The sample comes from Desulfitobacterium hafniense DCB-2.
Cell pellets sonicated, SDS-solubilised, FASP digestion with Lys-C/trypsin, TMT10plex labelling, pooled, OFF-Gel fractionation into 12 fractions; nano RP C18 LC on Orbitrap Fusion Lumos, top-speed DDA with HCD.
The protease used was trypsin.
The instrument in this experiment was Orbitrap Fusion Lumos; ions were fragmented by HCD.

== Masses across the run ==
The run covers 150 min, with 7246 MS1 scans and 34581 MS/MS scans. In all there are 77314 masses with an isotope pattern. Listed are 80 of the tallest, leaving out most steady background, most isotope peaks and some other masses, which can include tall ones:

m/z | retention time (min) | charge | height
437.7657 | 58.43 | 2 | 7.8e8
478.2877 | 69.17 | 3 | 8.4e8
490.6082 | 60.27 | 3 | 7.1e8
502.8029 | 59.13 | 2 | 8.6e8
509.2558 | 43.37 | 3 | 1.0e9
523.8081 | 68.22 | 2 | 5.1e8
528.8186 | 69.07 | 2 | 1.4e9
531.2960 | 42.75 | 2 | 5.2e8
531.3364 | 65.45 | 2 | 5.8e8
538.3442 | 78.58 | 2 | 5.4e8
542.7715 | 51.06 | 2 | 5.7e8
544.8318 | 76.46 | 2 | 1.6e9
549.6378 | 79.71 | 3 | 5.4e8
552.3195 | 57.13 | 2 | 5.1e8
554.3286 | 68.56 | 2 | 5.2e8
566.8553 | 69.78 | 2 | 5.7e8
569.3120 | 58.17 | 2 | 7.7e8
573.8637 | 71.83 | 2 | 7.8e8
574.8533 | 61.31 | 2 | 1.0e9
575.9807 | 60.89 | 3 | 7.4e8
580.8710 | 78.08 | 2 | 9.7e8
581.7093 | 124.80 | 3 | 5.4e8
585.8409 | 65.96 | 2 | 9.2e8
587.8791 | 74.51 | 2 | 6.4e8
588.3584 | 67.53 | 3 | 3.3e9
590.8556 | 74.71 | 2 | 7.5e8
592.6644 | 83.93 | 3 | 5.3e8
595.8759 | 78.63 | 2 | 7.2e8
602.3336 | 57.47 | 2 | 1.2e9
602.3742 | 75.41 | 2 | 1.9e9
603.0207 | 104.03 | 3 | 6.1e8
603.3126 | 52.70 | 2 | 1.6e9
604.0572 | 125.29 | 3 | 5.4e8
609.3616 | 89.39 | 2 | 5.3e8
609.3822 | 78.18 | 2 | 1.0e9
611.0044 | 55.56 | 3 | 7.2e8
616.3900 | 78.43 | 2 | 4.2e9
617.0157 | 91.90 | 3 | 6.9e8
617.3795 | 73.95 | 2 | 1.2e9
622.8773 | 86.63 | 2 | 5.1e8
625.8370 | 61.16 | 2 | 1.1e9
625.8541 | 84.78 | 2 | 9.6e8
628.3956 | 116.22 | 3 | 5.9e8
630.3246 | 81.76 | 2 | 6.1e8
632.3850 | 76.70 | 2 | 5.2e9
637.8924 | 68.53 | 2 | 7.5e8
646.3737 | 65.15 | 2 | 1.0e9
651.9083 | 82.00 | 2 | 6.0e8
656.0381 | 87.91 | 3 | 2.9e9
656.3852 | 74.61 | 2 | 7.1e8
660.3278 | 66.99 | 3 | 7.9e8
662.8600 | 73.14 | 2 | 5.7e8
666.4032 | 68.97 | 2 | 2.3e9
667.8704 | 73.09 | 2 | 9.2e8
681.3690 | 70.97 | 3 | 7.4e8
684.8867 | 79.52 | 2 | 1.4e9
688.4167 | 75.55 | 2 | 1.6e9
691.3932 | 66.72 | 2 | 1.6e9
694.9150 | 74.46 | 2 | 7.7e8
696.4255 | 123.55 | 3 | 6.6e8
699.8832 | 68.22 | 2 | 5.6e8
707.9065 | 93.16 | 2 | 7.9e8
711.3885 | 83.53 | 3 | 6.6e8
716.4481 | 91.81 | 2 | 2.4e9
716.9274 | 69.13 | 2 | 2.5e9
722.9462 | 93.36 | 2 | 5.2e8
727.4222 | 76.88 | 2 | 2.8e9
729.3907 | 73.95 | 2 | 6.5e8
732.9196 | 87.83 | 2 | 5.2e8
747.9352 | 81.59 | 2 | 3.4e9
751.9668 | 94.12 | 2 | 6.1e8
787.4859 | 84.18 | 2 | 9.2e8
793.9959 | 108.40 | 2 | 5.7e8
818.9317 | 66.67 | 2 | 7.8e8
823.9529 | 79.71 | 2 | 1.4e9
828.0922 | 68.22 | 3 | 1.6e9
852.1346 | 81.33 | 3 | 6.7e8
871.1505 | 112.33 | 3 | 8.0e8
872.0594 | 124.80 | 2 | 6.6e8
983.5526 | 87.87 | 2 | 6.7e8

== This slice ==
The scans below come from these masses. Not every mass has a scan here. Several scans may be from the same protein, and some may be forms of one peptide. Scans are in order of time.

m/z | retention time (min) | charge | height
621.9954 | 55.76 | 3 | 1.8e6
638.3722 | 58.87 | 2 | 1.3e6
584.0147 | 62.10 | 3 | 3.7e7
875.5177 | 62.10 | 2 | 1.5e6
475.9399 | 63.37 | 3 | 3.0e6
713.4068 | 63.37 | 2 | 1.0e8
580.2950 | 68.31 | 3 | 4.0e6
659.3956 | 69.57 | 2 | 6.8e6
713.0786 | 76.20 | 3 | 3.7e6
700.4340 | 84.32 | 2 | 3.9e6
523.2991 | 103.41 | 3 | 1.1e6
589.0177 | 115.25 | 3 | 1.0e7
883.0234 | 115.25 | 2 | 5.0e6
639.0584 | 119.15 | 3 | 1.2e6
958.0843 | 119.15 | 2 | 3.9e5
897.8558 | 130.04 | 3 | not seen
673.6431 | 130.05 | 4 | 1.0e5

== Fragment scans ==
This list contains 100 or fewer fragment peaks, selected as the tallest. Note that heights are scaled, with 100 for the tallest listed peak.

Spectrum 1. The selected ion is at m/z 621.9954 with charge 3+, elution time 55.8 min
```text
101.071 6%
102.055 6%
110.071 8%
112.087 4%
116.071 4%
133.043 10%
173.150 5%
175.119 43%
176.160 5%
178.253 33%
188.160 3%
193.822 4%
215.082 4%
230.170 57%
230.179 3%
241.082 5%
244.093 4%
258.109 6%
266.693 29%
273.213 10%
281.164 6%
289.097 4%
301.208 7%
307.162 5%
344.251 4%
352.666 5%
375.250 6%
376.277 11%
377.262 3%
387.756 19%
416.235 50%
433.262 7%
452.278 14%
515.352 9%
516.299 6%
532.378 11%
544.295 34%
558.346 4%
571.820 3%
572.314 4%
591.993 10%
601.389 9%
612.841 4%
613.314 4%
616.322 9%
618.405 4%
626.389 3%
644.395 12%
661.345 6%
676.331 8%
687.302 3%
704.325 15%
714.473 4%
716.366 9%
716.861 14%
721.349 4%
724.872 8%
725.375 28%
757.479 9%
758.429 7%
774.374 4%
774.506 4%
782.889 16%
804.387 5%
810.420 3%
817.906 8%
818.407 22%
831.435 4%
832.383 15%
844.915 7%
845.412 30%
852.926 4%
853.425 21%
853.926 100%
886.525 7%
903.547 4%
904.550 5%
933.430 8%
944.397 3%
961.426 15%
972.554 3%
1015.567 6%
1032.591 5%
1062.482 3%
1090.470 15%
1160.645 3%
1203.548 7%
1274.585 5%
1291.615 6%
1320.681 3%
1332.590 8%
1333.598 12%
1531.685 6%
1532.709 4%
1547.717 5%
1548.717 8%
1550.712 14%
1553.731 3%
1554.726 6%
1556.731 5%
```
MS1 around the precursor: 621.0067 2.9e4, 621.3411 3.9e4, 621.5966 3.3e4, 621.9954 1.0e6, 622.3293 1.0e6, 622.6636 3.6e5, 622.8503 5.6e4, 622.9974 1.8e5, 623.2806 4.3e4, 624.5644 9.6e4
Interpreted peaks:
175.12 y1+
532.38 y2+
266.69 y2++
774.51 y4+
387.76 y4++
903.55 y5+
452.28 y5++
1032.59 y6+
1160.65 y7+
1320.68 y8+
724.87 y9++
301.21 b1+
416.24 b2+
544.30 b3+
704.33 b4+
832.38 b5+
961.43 b6+
1090.47 b7+
1203.55 b8+
1332.59 b9+
515.35 y2-NH3+
644.40 y3-NH3+
757.48 y4-NH3+
886.53 y5-NH3+
1015.57 y6-NH3+
571.82 y7-H2O++
572.31 y7-NH3++
716.37 y9-NH3++
687.30 b4-NH3+
944.40 b6-NH3+
273.21 a1+
516.30 a3+
676.33 a4+
804.39 a5+
933.43 a6+
616.32 precursor-NH3+++
101.07 immonium Q
102.06 immonium E
112.09 immonium R-NH3
133.04 immonium C(cam)
230.17 whole tag
716.86 y9-NH3++ M+1
904.55 y5+ M+1
1333.60 b9+ M+1
Candidate: (+229.16)-ADQC(+57.02)QEELEK(+229.16)R, probability 99%

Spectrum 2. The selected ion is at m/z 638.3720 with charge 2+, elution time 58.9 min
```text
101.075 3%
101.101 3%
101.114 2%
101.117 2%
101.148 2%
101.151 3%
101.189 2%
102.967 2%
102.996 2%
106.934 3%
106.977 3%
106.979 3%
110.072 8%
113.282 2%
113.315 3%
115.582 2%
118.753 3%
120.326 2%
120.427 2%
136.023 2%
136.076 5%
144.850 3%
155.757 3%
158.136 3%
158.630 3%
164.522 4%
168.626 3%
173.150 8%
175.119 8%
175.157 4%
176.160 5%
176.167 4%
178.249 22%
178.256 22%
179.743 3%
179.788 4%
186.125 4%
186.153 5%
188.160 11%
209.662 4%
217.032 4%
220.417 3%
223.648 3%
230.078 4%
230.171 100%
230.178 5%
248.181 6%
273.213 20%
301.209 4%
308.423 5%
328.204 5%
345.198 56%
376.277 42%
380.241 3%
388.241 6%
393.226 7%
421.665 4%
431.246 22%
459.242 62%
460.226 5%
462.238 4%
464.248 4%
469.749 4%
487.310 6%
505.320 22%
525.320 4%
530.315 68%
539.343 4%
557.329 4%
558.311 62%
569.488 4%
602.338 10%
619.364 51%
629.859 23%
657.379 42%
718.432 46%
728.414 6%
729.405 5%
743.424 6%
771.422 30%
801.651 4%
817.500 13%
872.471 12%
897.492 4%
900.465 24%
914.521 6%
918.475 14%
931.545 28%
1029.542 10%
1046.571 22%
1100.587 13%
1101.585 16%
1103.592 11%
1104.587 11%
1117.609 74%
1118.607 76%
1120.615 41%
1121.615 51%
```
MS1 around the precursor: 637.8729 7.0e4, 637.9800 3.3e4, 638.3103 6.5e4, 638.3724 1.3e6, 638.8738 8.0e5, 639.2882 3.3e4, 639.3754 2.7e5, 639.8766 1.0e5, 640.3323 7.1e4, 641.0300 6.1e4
Interpreted peaks:
376.28 y1+
505.32 y2+
619.36 y3+
718.43 y4+
817.50 y5+
931.55 y6+
345.20 b1+
459.24 b2+
558.31 b3+
657.38 b4+
771.42 b5+
900.47 b6+
487.31 y2-H2O+
602.34 y3-NH3+
914.52 y6-NH3+
431.25 a2+
530.32 a3+
743.42 a5+
872.47 a6+
629.86 precursor-NH3++
230.17 whole tag
Candidate: (+229.16)-DNVVNEK(+229.16), probability 99%

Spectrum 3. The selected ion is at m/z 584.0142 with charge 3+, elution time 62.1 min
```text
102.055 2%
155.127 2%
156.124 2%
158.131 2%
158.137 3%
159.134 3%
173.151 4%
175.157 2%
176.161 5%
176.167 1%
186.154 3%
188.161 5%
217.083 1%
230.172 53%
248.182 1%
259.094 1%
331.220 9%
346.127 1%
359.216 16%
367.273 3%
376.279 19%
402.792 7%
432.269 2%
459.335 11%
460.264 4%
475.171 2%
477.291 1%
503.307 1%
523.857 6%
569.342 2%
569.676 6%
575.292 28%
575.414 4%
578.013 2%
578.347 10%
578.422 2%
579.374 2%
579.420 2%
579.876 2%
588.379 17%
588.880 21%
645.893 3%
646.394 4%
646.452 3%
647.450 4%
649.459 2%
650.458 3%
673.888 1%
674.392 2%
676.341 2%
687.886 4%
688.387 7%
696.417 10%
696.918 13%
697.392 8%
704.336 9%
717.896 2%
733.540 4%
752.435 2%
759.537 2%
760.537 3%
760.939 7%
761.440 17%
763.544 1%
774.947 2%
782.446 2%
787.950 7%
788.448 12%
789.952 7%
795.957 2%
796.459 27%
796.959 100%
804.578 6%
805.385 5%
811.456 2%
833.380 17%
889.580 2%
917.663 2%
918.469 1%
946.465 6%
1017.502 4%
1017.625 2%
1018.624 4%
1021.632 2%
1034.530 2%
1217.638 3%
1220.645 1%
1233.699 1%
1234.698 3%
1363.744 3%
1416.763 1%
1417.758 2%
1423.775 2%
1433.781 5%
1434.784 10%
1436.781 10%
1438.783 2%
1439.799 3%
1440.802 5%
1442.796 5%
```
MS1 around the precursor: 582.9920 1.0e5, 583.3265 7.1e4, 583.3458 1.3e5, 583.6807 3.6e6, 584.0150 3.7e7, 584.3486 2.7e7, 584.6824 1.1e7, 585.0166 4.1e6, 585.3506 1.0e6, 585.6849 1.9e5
Interpreted peaks:
376.28 y1+
733.54 y2+
367.27 y2++
804.58 y3+
402.79 y3++
917.66 y4+
459.34 y4++
523.86 y5++
588.38 y6++
645.89 y7++
696.42 y8++
359.22 b1+
460.26 b2+
575.29 b3+
704.34 b4+
833.38 b5+
946.47 b6+
1017.50 b7+
687.89 b8++
579.37 y6-H2O++
331.22 a1+
432.27 a2+
676.34 a4+
805.39 a5+
918.47 a6+
578.01 precursor-H2O+++
346.13 int TDE
475.17 int TDEE
102.06 immonium E
230.17 whole tag
579.88 y6-H2O++ M+1
588.88 y6++ M+1
646.39 y7++ M+1
696.92 y8++ M+1
Candidate: (+229.16)-ETDEEIAK(+229.16)K(+229.16), probability 99%

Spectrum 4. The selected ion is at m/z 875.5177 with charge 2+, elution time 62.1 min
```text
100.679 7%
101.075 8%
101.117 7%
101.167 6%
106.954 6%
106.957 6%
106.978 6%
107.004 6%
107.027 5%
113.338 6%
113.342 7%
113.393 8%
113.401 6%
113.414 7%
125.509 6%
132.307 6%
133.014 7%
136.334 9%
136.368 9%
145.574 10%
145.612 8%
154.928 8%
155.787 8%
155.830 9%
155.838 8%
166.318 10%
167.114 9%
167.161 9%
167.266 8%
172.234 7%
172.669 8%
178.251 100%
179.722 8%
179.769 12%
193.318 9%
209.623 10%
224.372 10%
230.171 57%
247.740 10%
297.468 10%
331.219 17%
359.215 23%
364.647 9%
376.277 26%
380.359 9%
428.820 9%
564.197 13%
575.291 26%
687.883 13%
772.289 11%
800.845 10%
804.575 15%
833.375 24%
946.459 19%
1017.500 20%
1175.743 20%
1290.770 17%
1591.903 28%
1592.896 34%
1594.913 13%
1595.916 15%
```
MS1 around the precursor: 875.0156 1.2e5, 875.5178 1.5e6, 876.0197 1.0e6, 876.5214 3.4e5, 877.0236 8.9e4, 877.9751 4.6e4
The same neutral mass as scan 3, in a different charge state and at about the same time. Shared peaks include scan 3's b1+, b3+, b5+, b6+, b7+, b8++, y1+ and y3+.
Interpreted peaks:
376.28 y1+
804.58 y3+
1175.74 y6+
1290.77 y7+
359.22 b1+
575.29 b3+
833.38 b5+
946.46 b6+
1017.50 b7+
687.88 b8++
331.22 a1+
230.17 whole tag
Candidate: (+229.16)-ETDEEIAK(+229.16)K(+229.16), probability 99%

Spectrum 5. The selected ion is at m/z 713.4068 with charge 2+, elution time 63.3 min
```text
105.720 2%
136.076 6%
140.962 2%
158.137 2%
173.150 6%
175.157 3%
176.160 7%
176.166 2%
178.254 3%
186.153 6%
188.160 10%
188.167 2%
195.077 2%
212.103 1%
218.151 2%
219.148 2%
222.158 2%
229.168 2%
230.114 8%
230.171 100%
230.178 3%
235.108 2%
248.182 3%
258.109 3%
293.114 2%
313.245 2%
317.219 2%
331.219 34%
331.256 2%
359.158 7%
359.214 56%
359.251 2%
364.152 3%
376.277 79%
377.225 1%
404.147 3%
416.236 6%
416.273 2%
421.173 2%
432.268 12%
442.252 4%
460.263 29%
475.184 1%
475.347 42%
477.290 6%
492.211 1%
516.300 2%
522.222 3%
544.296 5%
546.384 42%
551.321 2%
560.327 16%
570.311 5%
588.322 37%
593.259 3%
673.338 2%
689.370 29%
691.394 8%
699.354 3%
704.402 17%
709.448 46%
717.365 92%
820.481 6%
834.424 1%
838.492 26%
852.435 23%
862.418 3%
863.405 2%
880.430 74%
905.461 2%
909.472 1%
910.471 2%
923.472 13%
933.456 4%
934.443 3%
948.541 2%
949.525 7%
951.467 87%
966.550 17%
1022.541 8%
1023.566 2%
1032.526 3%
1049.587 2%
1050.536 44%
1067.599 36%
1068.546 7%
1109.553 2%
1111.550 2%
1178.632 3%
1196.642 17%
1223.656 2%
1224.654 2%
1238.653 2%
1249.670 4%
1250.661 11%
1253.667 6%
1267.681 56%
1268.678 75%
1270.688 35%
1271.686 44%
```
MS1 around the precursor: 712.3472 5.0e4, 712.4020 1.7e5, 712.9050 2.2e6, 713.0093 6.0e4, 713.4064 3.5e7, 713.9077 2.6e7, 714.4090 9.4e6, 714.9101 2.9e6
Interpreted peaks:
376.28 y1+
475.35 y2+
546.38 y3+
709.45 y4+
838.49 y5+
966.55 y6+
1067.60 y7+
359.21 b1+
460.26 b2+
588.32 b3+
717.37 b4+
880.43 b5+
951.47 b6+
1050.54 b7+
359.25 y1-NH3+
820.48 y5-H2O+
948.54 y6-H2O+
949.53 y6-NH3+
1049.59 y7-H2O+
442.25 b2-H2O+
570.31 b3-H2O+
699.35 b4-H2O+
862.42 b5-H2O+
863.41 b5-NH3+
933.46 b6-H2O+
934.44 b6-NH3+
1032.53 b7-H2O+
331.22 a1+
432.27 a2+
560.33 a3+
689.37 a4+
852.44 a5+
923.47 a6+
1022.54 a7+
704.40 precursor-H2O++
212.10 int TQ-H2O
230.11 int TQ
235.11 int YA
258.11 int QE
293.11 int EY
359.16 int TQE
364.15 int EYA
421.17 int QEY
492.21 int QEYA
522.22 int TQEY
136.08 immonium Y
230.17 whole tag
Candidate: (+229.16)-ETQEYAVK(+229.16), probability 99%

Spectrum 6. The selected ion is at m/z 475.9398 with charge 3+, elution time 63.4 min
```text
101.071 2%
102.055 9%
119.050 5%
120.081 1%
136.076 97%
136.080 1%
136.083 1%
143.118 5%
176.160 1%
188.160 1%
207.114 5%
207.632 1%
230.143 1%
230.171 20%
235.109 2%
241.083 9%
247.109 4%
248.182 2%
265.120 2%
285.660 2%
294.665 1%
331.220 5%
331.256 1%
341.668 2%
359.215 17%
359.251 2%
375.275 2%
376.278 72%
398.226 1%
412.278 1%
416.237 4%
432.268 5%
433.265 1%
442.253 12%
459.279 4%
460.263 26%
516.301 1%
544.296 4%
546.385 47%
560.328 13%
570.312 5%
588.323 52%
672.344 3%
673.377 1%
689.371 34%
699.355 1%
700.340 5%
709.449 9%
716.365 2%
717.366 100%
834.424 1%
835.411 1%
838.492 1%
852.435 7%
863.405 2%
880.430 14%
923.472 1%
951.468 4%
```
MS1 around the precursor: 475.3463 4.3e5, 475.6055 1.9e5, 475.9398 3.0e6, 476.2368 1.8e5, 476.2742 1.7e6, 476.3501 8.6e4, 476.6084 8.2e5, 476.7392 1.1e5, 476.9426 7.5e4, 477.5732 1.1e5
The same neutral mass as scan 5, in a different charge state and at about the same time. Recurring here: that scan's b3+, b4+, b5+, b6+, y1+, y3+, y4+ and y5+.
Interpreted peaks:
376.28 y1+
546.39 y3+
709.45 y4+
838.49 y5+
359.22 b1+
460.26 b2+
588.32 b3+
717.37 b4+
880.43 b5+
951.47 b6+
359.25 y1-NH3+
442.25 b2-H2O+
570.31 b3-H2O+
699.36 b4-H2O+
700.34 b4-NH3+
863.41 b5-NH3+
331.22 a1+
432.27 a2+
560.33 a3+
689.37 a4+
852.44 a5+
923.47 a6+
207.11 int YA-CO
235.11 int YA
101.07 immonium Q
102.06 immonium E
136.08 immonium Y
230.17 whole tag
Candidate: (+229.16)-ETQEYAVK(+229.16), probability 99%

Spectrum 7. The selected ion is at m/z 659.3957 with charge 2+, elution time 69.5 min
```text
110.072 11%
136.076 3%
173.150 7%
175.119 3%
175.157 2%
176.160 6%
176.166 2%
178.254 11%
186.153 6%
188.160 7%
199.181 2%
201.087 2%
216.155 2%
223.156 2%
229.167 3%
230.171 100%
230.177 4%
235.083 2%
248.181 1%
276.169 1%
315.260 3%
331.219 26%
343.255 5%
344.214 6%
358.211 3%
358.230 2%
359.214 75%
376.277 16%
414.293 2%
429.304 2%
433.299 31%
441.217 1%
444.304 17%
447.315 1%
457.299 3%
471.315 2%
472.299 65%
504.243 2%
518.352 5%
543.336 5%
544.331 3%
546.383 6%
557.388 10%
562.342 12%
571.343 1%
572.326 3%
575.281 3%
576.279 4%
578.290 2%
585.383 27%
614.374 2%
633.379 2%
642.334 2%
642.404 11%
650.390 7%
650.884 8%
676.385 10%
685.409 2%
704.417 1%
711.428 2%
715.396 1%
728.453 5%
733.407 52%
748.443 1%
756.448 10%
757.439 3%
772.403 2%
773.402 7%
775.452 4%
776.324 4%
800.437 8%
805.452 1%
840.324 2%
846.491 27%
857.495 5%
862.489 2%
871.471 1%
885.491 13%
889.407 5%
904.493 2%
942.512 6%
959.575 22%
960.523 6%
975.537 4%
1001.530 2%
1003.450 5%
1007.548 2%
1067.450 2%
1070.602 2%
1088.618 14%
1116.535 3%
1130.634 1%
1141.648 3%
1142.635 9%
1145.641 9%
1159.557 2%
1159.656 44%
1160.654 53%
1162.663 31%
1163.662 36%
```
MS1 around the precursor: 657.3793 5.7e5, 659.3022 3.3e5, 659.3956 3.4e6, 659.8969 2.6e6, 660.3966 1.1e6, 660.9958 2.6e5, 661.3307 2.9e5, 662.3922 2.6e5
Interpreted peaks:
376.28 y1+
433.30 y2+
562.34 y3+
676.39 y4+
733.41 y5+
846.49 y6+
959.58 y7+
359.21 b1+
472.30 b2+
585.38 b3+
642.40 b4+
756.45 b5+
885.49 b6+
942.51 b7+
544.33 y3-H2O+
715.40 y5-H2O+
331.22 a1+
444.30 a2+
557.39 a3+
728.45 a5+
857.50 a6+
650.39 precursor-H2O++
650.88 precursor-NH3++
230.17 whole tag
Candidate: (+229.16)-ELIGNEGK(+229.16), probability 99%

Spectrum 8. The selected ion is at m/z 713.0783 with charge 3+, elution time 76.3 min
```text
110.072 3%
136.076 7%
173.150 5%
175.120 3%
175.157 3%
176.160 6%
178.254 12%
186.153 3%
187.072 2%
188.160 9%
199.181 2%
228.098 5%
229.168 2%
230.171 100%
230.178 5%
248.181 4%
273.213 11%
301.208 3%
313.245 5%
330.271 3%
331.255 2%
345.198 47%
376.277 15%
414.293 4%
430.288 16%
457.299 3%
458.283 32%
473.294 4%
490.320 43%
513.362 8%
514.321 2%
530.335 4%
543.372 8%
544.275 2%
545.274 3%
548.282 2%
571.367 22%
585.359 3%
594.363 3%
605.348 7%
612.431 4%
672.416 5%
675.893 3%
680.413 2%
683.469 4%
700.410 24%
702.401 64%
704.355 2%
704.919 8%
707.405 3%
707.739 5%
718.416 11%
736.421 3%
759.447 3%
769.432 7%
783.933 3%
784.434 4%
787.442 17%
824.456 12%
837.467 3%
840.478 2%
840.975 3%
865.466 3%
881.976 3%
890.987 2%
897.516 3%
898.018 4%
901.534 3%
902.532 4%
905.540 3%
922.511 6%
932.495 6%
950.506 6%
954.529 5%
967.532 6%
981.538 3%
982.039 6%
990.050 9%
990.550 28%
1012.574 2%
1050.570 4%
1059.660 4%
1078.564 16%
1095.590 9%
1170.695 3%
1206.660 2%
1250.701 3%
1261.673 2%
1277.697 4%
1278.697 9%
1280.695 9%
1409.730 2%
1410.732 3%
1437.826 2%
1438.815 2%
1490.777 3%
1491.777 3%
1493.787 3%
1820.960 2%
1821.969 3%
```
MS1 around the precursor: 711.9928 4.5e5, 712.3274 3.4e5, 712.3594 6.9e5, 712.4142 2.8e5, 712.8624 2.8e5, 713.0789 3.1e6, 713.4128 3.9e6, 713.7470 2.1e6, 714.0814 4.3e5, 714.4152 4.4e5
Interpreted peaks:
376.28 y1+
490.32 y2+
605.35 y3+
702.40 y4+
1059.66 y5+
530.34 y5++
594.36 y6++
675.89 y7++
1437.83 y8+
783.93 y9++
840.48 y10++
345.20 b1+
458.28 b2+
571.37 b3+
700.41 b4+
787.44 b5+
950.51 b6+
1078.56 b7+
718.42 b8++
824.46 b10++
473.29 y2-NH3+
1170.70 y6-NH3+
585.36 y6-H2O++
769.43 b5-H2O+
932.50 b6-H2O+
430.29 a2+
543.37 a3+
672.42 a4+
759.45 a5+
922.51 a6+
1050.57 a7+
707.41 precursor-NH3+++
736.42 int SYQK(+229.16)
136.08 immonium Y
230.17 whole tag
707.74 precursor-NH3+++ M+1
784.43 y9++ M+1
840.98 y10++ M+1
Candidate: (+229.16)-DLIESYQK(+229.16)PDNK(+229.16), probability 99%

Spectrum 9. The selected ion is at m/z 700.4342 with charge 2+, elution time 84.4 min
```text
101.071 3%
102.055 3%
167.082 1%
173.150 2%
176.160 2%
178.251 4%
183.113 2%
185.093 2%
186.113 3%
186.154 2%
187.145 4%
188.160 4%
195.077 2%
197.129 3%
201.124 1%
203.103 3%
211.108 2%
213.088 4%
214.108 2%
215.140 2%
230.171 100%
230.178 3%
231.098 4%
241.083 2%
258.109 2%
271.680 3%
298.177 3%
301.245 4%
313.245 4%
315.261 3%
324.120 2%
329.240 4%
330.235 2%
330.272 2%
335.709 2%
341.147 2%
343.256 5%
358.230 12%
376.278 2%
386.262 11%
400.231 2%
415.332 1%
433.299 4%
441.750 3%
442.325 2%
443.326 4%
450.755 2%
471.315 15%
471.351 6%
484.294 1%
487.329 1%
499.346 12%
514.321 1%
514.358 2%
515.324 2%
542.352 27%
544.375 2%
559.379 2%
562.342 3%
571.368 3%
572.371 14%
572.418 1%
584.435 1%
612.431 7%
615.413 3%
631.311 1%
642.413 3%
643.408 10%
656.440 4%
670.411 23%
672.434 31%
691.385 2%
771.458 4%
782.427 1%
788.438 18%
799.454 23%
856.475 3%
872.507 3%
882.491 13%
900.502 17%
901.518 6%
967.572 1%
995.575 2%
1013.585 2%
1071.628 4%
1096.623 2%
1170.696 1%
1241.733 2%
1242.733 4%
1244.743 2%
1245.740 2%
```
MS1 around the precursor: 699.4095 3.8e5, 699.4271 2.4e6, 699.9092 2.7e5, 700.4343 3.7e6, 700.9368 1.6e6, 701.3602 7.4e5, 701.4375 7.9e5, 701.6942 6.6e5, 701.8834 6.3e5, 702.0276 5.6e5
Interpreted peaks:
376.28 y1+
433.30 y2+
562.34 y3+
691.39 y4+
788.44 y5+
901.52 y6+
1071.63 y8+
329.24 b1+
386.26 b2+
499.35 b3+
612.43 b4+
967.57 b7+
301.25 a1+
471.35 a3+
584.44 a4+
102.06 immonium E
230.17 whole tag
Candidate: (+229.16)-VGILPEEGK(+229.16), probability 99%

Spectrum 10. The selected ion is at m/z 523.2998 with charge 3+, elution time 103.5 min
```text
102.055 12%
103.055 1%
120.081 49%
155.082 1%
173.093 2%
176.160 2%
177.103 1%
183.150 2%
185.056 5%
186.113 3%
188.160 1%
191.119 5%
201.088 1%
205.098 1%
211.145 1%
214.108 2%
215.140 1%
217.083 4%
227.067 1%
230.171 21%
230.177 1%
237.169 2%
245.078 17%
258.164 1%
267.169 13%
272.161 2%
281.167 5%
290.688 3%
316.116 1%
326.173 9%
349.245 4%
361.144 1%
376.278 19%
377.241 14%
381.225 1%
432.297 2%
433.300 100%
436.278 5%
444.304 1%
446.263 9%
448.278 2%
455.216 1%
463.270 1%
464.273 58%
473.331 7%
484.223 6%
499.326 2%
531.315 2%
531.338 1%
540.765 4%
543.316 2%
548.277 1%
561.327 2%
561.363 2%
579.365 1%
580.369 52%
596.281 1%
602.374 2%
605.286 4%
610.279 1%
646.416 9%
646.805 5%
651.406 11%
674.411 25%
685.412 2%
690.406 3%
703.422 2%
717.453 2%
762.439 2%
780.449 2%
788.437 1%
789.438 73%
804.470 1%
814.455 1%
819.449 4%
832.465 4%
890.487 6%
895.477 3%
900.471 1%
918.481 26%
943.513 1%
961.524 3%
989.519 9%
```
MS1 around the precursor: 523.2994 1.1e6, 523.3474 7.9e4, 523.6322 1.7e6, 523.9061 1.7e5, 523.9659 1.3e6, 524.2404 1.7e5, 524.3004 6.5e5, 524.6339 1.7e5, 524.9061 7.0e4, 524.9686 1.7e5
Interpreted peaks:
376.28 y1+
473.33 y2+
237.17 y2++
602.37 y3+
448.28 b2+
561.36 b3+
690.41 b4+
819.45 b5+
989.52 y6-H2O+
102.06 immonium E
120.08 immonium F
230.17 whole tag
Candidate: (+229.16)-AFLEEFEPK(+229.16), probability 80% / (+229.16)-FALEEFEPK(+229.16), probability 5%
Likely interfering peptide: (+229.16)-FSPLDEAFGK(+229.16) [z=3] - y2+ 433.30, b2+ 464.27, b3+ 561.33, y3+ 580.37, y4+ 651.41, b4+ 674.41, y5+ 780.45, b5+ 789.44, y6+ 895.48, b6+ 918.48

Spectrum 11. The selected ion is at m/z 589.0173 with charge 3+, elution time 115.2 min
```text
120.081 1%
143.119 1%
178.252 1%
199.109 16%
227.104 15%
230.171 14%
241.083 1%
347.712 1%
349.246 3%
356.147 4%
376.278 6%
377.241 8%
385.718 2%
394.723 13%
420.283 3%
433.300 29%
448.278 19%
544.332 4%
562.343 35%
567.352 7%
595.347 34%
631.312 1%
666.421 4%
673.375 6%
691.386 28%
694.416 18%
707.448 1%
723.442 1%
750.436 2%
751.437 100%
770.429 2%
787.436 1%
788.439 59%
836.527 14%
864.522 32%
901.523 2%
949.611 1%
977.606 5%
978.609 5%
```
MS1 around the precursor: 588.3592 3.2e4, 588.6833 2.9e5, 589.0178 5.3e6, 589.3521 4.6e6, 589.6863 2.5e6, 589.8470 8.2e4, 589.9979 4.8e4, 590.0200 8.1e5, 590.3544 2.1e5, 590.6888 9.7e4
Compared with scan 9, this peptide measures about 365.18 Da heavier. Shared peaks include that scan's y1+, y2+, y3+, y4+, y5+ and y6+. Moved by the same mass: scan 9's b1+ to 694.42 (b4+ here), b2+ to 751.44 (b5+ here), b3+ to 864.52 (b6+ here), b4+ to 977.61 (b7+ here).
Interpreted peaks:
376.28 y1+
433.30 y2+
562.34 y3+
691.39 y4+
788.44 y5+
394.72 y5++
901.52 y6+
377.24 b1+
448.28 b2+
595.35 b3+
694.42 b4+
751.44 b5+
864.52 b6+
977.61 b7+
544.33 y3-H2O+
673.38 y4-H2O+
770.43 y5-H2O+
385.72 y5-H2O++
349.25 a1+
420.28 a2+
567.35 a3+
666.42 a4+
723.44 a5+
836.53 a6+
949.61 a7+
199.11 int PE-CO
227.10 int PE
356.15 int PEE
120.08 immonium F
230.17 whole tag
978.61 b7+ M+1
Candidate: (+229.16)-FAFVGILPEEGK(+229.16), probability 99%

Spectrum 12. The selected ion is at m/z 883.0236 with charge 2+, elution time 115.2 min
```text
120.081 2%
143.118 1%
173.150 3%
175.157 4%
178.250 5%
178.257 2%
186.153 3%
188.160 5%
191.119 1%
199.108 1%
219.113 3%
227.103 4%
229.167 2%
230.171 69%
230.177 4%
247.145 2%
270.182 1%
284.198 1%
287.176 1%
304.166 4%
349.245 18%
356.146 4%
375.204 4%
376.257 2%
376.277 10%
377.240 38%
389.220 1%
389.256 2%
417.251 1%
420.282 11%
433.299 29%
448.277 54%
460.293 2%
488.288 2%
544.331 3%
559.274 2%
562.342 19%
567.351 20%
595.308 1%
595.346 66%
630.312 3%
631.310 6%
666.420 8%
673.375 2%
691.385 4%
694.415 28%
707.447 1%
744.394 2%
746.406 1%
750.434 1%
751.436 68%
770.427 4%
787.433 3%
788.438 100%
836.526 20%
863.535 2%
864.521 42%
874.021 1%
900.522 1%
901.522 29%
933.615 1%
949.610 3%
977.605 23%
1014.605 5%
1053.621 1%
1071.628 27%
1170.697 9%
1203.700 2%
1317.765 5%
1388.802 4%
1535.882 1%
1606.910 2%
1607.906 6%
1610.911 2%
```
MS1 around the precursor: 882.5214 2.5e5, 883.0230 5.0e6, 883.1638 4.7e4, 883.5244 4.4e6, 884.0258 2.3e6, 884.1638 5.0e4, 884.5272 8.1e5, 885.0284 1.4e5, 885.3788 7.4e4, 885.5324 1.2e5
Same neutral mass as scan 11, in a different charge state and at about the same time. Shared peaks include that scan's b6+, b7+, y1+, y2+, y3+, y4+, y5+ and y6+.
Interpreted peaks:
376.28 y1+
433.30 y2+
562.34 y3+
691.39 y4+
788.44 y5+
901.52 y6+
1014.61 y7+
1071.63 y8+
1170.70 y9+
1317.77 y10+
1388.80 y11+
377.24 b1+
448.28 b2+
595.35 b3+
694.42 b4+
751.44 b5+
864.52 b6+
977.61 b7+
1203.70 b9+
544.33 y3-H2O+
673.38 y4-H2O+
770.43 y5-H2O+
1053.62 y8-H2O+
349.25 a1+
420.28 a2+
567.35 a3+
666.42 a4+
836.53 a6+
949.61 a7+
874.02 precursor-H2O++
191.12 int AF-CO
199.11 int PE-CO
219.11 int AF
227.10 int PE
247.15 int FV
270.18 int VGI
284.20 int GIL
304.17 int FVG
356.15 int PEE
375.20 int AFVG
417.25 int FVGI
120.08 immonium F
230.17 whole tag
Candidate: (+229.16)-FAFVGILPEEGK(+229.16), probability 99%

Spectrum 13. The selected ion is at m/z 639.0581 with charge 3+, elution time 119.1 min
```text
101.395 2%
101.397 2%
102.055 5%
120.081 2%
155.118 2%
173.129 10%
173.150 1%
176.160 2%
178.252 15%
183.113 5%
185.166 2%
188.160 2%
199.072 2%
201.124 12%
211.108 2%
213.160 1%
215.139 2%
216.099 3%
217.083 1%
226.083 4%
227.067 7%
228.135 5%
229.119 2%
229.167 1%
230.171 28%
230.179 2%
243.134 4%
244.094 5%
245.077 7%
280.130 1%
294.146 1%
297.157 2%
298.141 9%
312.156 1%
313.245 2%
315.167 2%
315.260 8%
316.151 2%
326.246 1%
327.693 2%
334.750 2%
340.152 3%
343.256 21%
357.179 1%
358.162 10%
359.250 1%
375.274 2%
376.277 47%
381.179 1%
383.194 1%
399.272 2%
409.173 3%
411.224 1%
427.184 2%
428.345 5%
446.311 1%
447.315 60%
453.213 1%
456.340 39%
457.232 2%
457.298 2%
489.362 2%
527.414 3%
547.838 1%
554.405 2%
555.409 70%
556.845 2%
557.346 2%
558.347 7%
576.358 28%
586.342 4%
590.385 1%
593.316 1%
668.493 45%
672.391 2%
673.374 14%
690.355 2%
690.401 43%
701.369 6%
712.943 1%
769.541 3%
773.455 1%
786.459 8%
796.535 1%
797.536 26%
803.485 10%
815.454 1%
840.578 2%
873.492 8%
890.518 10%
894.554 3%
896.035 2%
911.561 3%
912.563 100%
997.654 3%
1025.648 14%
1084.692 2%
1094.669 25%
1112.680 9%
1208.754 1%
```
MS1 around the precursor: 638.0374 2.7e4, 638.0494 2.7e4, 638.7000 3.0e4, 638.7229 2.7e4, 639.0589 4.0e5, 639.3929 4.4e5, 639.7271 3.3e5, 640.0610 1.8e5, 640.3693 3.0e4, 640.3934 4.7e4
Interpreted peaks:
376.28 y1+
447.32 y2+
576.36 y3+
690.40 y4+
803.49 y5+
890.52 y6+
343.26 b1+
456.34 b2+
555.41 b3+
668.49 b4+
797.54 b5+
912.56 b6+
1025.65 b7+
1112.68 b8+
359.25 y1-NH3+
558.35 y3-H2O+
672.39 y4-H2O+
673.37 y4-NH3+
786.46 y5-NH3+
873.49 y6-NH3+
894.55 b6-H2O+
1094.67 b8-H2O+
315.26 a1+
428.35 a2+
527.41 a3+
769.54 a5+
997.65 a7+
1084.69 a8+
173.13 int LS-CO
183.11 int LS-H2O
185.17 int IV-CO
201.12 int LS
213.16 int IV
215.14 int LE-CO
216.10 int NE-CO
217.08 int ED-CO
226.08 int NE-H2O
227.07 int ED-H2O
228.14 int LN
229.12 int DL
243.13 int LE
244.09 int NE
245.08 int ED
297.16 int SLN-H2O
298.14 int DLS-H2O
315.17 int SLN
316.15 int DLS
326.25 int IVL
340.15 int LED-H2O
357.18 int LNE
358.16 int LED
457.23 int VLED
102.06 immonium E
230.17 whole tag
Candidate: (+229.16)-LIVLEDLSLNEAK(+229.16), probability 99%

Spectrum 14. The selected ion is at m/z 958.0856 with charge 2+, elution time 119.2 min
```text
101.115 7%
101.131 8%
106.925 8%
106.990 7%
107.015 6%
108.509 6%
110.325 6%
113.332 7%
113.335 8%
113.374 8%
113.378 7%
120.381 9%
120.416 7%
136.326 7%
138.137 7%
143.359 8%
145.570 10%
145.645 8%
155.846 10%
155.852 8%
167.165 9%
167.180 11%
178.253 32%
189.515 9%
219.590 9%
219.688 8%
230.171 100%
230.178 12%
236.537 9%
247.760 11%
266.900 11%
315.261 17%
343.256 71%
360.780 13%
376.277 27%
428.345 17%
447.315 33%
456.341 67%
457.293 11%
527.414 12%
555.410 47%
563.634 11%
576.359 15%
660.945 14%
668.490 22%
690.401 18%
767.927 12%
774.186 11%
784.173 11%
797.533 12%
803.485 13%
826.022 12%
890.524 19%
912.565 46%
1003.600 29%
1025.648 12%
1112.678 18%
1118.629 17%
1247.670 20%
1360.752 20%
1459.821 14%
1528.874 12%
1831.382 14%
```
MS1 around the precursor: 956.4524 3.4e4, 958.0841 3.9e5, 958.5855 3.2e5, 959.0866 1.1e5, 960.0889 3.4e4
The same neutral mass as scan 13, in a different charge state and at about the same time. Shared peaks include scan 13's b7+, b8+, y1+, y2+, y3+, y4+, y5+ and y6+.
Interpreted peaks:
376.28 y1+
447.32 y2+
576.36 y3+
690.40 y4+
803.49 y5+
890.52 y6+
1003.60 y7+
1118.63 y8+
1247.67 y9+
1360.75 y10+
1459.82 y11+
343.26 b1+
456.34 b2+
555.41 b3+
668.49 b4+
797.53 b5+
912.57 b6+
1025.65 b7+
1112.68 b8+
315.26 a1+
428.35 a2+
527.41 a3+
230.17 whole tag
Candidate: (+229.16)-LIVLEDLSLNEAK(+229.16), probability 99%

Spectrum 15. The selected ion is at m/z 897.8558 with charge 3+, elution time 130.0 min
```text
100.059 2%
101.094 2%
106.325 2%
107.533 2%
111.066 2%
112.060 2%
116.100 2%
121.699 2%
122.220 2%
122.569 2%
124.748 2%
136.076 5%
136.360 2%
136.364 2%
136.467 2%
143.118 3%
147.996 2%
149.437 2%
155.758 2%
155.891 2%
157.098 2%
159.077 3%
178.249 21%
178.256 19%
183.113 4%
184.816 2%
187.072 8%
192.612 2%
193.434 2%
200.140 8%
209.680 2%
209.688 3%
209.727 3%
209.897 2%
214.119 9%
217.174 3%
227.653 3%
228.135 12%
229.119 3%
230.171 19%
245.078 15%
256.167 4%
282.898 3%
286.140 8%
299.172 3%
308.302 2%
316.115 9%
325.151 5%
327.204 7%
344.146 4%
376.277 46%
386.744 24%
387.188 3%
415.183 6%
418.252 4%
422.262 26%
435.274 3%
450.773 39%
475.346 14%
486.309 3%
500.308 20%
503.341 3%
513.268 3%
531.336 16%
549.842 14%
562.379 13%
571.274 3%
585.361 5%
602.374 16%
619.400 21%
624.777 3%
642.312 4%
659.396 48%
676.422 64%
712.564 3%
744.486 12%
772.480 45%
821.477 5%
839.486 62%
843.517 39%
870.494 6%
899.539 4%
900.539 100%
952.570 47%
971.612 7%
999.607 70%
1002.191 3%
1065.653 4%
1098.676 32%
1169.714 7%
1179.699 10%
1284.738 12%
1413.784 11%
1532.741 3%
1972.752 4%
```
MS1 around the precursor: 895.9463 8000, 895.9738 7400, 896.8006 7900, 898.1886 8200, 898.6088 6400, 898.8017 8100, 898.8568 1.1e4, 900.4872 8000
Interpreted peaks:
376.28 y1+
475.35 y2+
562.38 y3+
619.40 y4+
676.42 y5+
839.49 y6+
952.57 y7+
1065.65 y8+
1179.70 y9+
418.25 b2+
531.34 b3+
602.37 b4+
659.40 b5+
772.48 b6+
843.52 b7+
900.54 b8+
999.61 b9+
1098.68 b10+
1169.71 b11+
1284.74 b12+
1413.78 b13+
821.48 y6-H2O+
503.34 a3+
744.49 a6+
971.61 a9+
157.10 int GV
159.08 int AD-CO
187.07 int AD
200.14 int NI-CO
214.12 int VN
228.14 int NI
229.12 int EV
245.08 int DE
256.17 int GVV
286.14 int VAD
299.17 int GIAG
316.12 int ADE
327.20 int VNI
344.15 int DEV
415.18 int VADE
136.08 immonium Y
230.17 whole tag
Candidate: (+229.16)-STLAGIAGVVADEVNILYGGSVK(+229.16), probability 99%

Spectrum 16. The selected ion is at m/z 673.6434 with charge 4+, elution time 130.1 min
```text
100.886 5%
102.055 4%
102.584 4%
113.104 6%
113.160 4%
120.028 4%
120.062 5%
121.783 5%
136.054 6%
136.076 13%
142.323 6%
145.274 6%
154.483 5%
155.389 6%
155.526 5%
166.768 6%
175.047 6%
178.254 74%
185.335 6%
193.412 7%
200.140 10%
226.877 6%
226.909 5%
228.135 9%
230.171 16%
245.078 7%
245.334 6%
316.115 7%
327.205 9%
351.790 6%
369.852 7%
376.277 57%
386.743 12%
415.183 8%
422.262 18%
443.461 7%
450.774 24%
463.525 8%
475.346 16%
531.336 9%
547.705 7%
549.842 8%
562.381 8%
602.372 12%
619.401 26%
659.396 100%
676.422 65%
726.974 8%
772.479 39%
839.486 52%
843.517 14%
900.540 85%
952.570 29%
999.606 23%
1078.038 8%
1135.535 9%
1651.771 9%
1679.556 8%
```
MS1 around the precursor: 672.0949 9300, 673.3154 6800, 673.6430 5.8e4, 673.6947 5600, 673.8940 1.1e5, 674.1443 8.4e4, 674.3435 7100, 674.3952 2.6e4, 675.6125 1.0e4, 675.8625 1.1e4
The same neutral mass as scan 15, at another charge and at about the same time. Shared peaks include scan 15's b9+, y1+, y2+, y3+, y4+, y5+, y6+ and y7+.
Interpreted peaks:
376.28 y1+
475.35 y2+
562.38 y3+
619.40 y4+
676.42 y5+
839.49 y6+
952.57 y7+
531.34 b3+
602.37 b4+
659.40 b5+
772.48 b6+
843.52 b7+
900.54 b8+
999.61 b9+
200.14 int NI-CO
228.14 int NI
245.08 int DE
316.12 int ADE
327.21 int VNI
415.18 int VADE
102.06 immonium E
136.08 immonium Y
230.17 whole tag
Candidate: (+229.16)-STLAGIAGVVADEVNILYGGSVK(+229.16), probability 99%

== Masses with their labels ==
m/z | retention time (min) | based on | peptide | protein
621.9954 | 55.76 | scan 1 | (+229.16)-ADQC(+57.02)QEELEK(+229.16)R | UvrABC system protein A (B8FST5)
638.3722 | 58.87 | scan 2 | (+229.16)-DNVVNEK(+229.16) | UvrABC system protein A (B8FST5)
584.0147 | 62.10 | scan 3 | (+229.16)-ETDEEIAK(+229.16)K(+229.16) | tpiA
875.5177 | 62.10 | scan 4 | (+229.16)-ETDEEIAK(+229.16)K(+229.16) | tpiA
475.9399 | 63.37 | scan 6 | (+229.16)-ETQEYAVK(+229.16) | tpiA
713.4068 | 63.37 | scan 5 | (+229.16)-ETQEYAVK(+229.16) | tpiA
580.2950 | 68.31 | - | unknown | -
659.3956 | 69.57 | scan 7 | (+229.16)-ELIGNEGK(+229.16) | UvrABC system protein A (B8FST5)
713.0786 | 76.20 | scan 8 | (+229.16)-DLIESYQK(+229.16)PDNK(+229.16) | Transcriptional regulator, MarR family (B8FU75)
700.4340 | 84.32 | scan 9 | (+229.16)-VGILPEEGK(+229.16) | Proteinase inhibitor I4 serpin (B8G0U4)
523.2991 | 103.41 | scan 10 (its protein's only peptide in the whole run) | (+229.16)-AFLEEFEPK(+229.16) (uncertain) | GCN5-related N-acetyltransferase (B8FU62), if the peptide is right (rests on one peptide)
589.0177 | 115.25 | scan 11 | (+229.16)-FAFVGILPEEGK(+229.16) | Proteinase inhibitor I4 serpin (B8G0U4)
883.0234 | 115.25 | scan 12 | (+229.16)-FAFVGILPEEGK(+229.16) | Proteinase inhibitor I4 serpin (B8G0U4)
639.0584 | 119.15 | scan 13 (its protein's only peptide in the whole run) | (+229.16)-LIVLEDLSLNEAK(+229.16) | rplD (rests on one peptide)
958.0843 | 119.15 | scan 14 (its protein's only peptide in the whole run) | (+229.16)-LIVLEDLSLNEAK(+229.16) | rplD (rests on one peptide)
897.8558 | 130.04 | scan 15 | (+229.16)-STLAGIAGVVADEVNILYGGSVK(+229.16) | tpiA
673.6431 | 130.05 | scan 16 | (+229.16)-STLAGIAGVVADEVNILYGGSVK(+229.16) | tpiA

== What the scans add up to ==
- Scans 1, 2 and 7: 3 peptides of UvrABC system protein A (Dhaf_2265, B8FST5). These scans cover residues 123-133, 182-188 and 727-734 of its 820 residues.
- Scans 3, 4, 5, 6, 15 and 16: 3 peptides of Triosephosphate isomerase (tpiA, B8FXW1). These scans cover residues 20-27, 106-114 and 194-216 of its 255 residues.
- Scans 9, 11 and 12: 2 peptides of Proteinase inhibitor I4 serpin (Dhaf_0296, B8G0U4). These scans cover residues 270-281 of its 423 residues.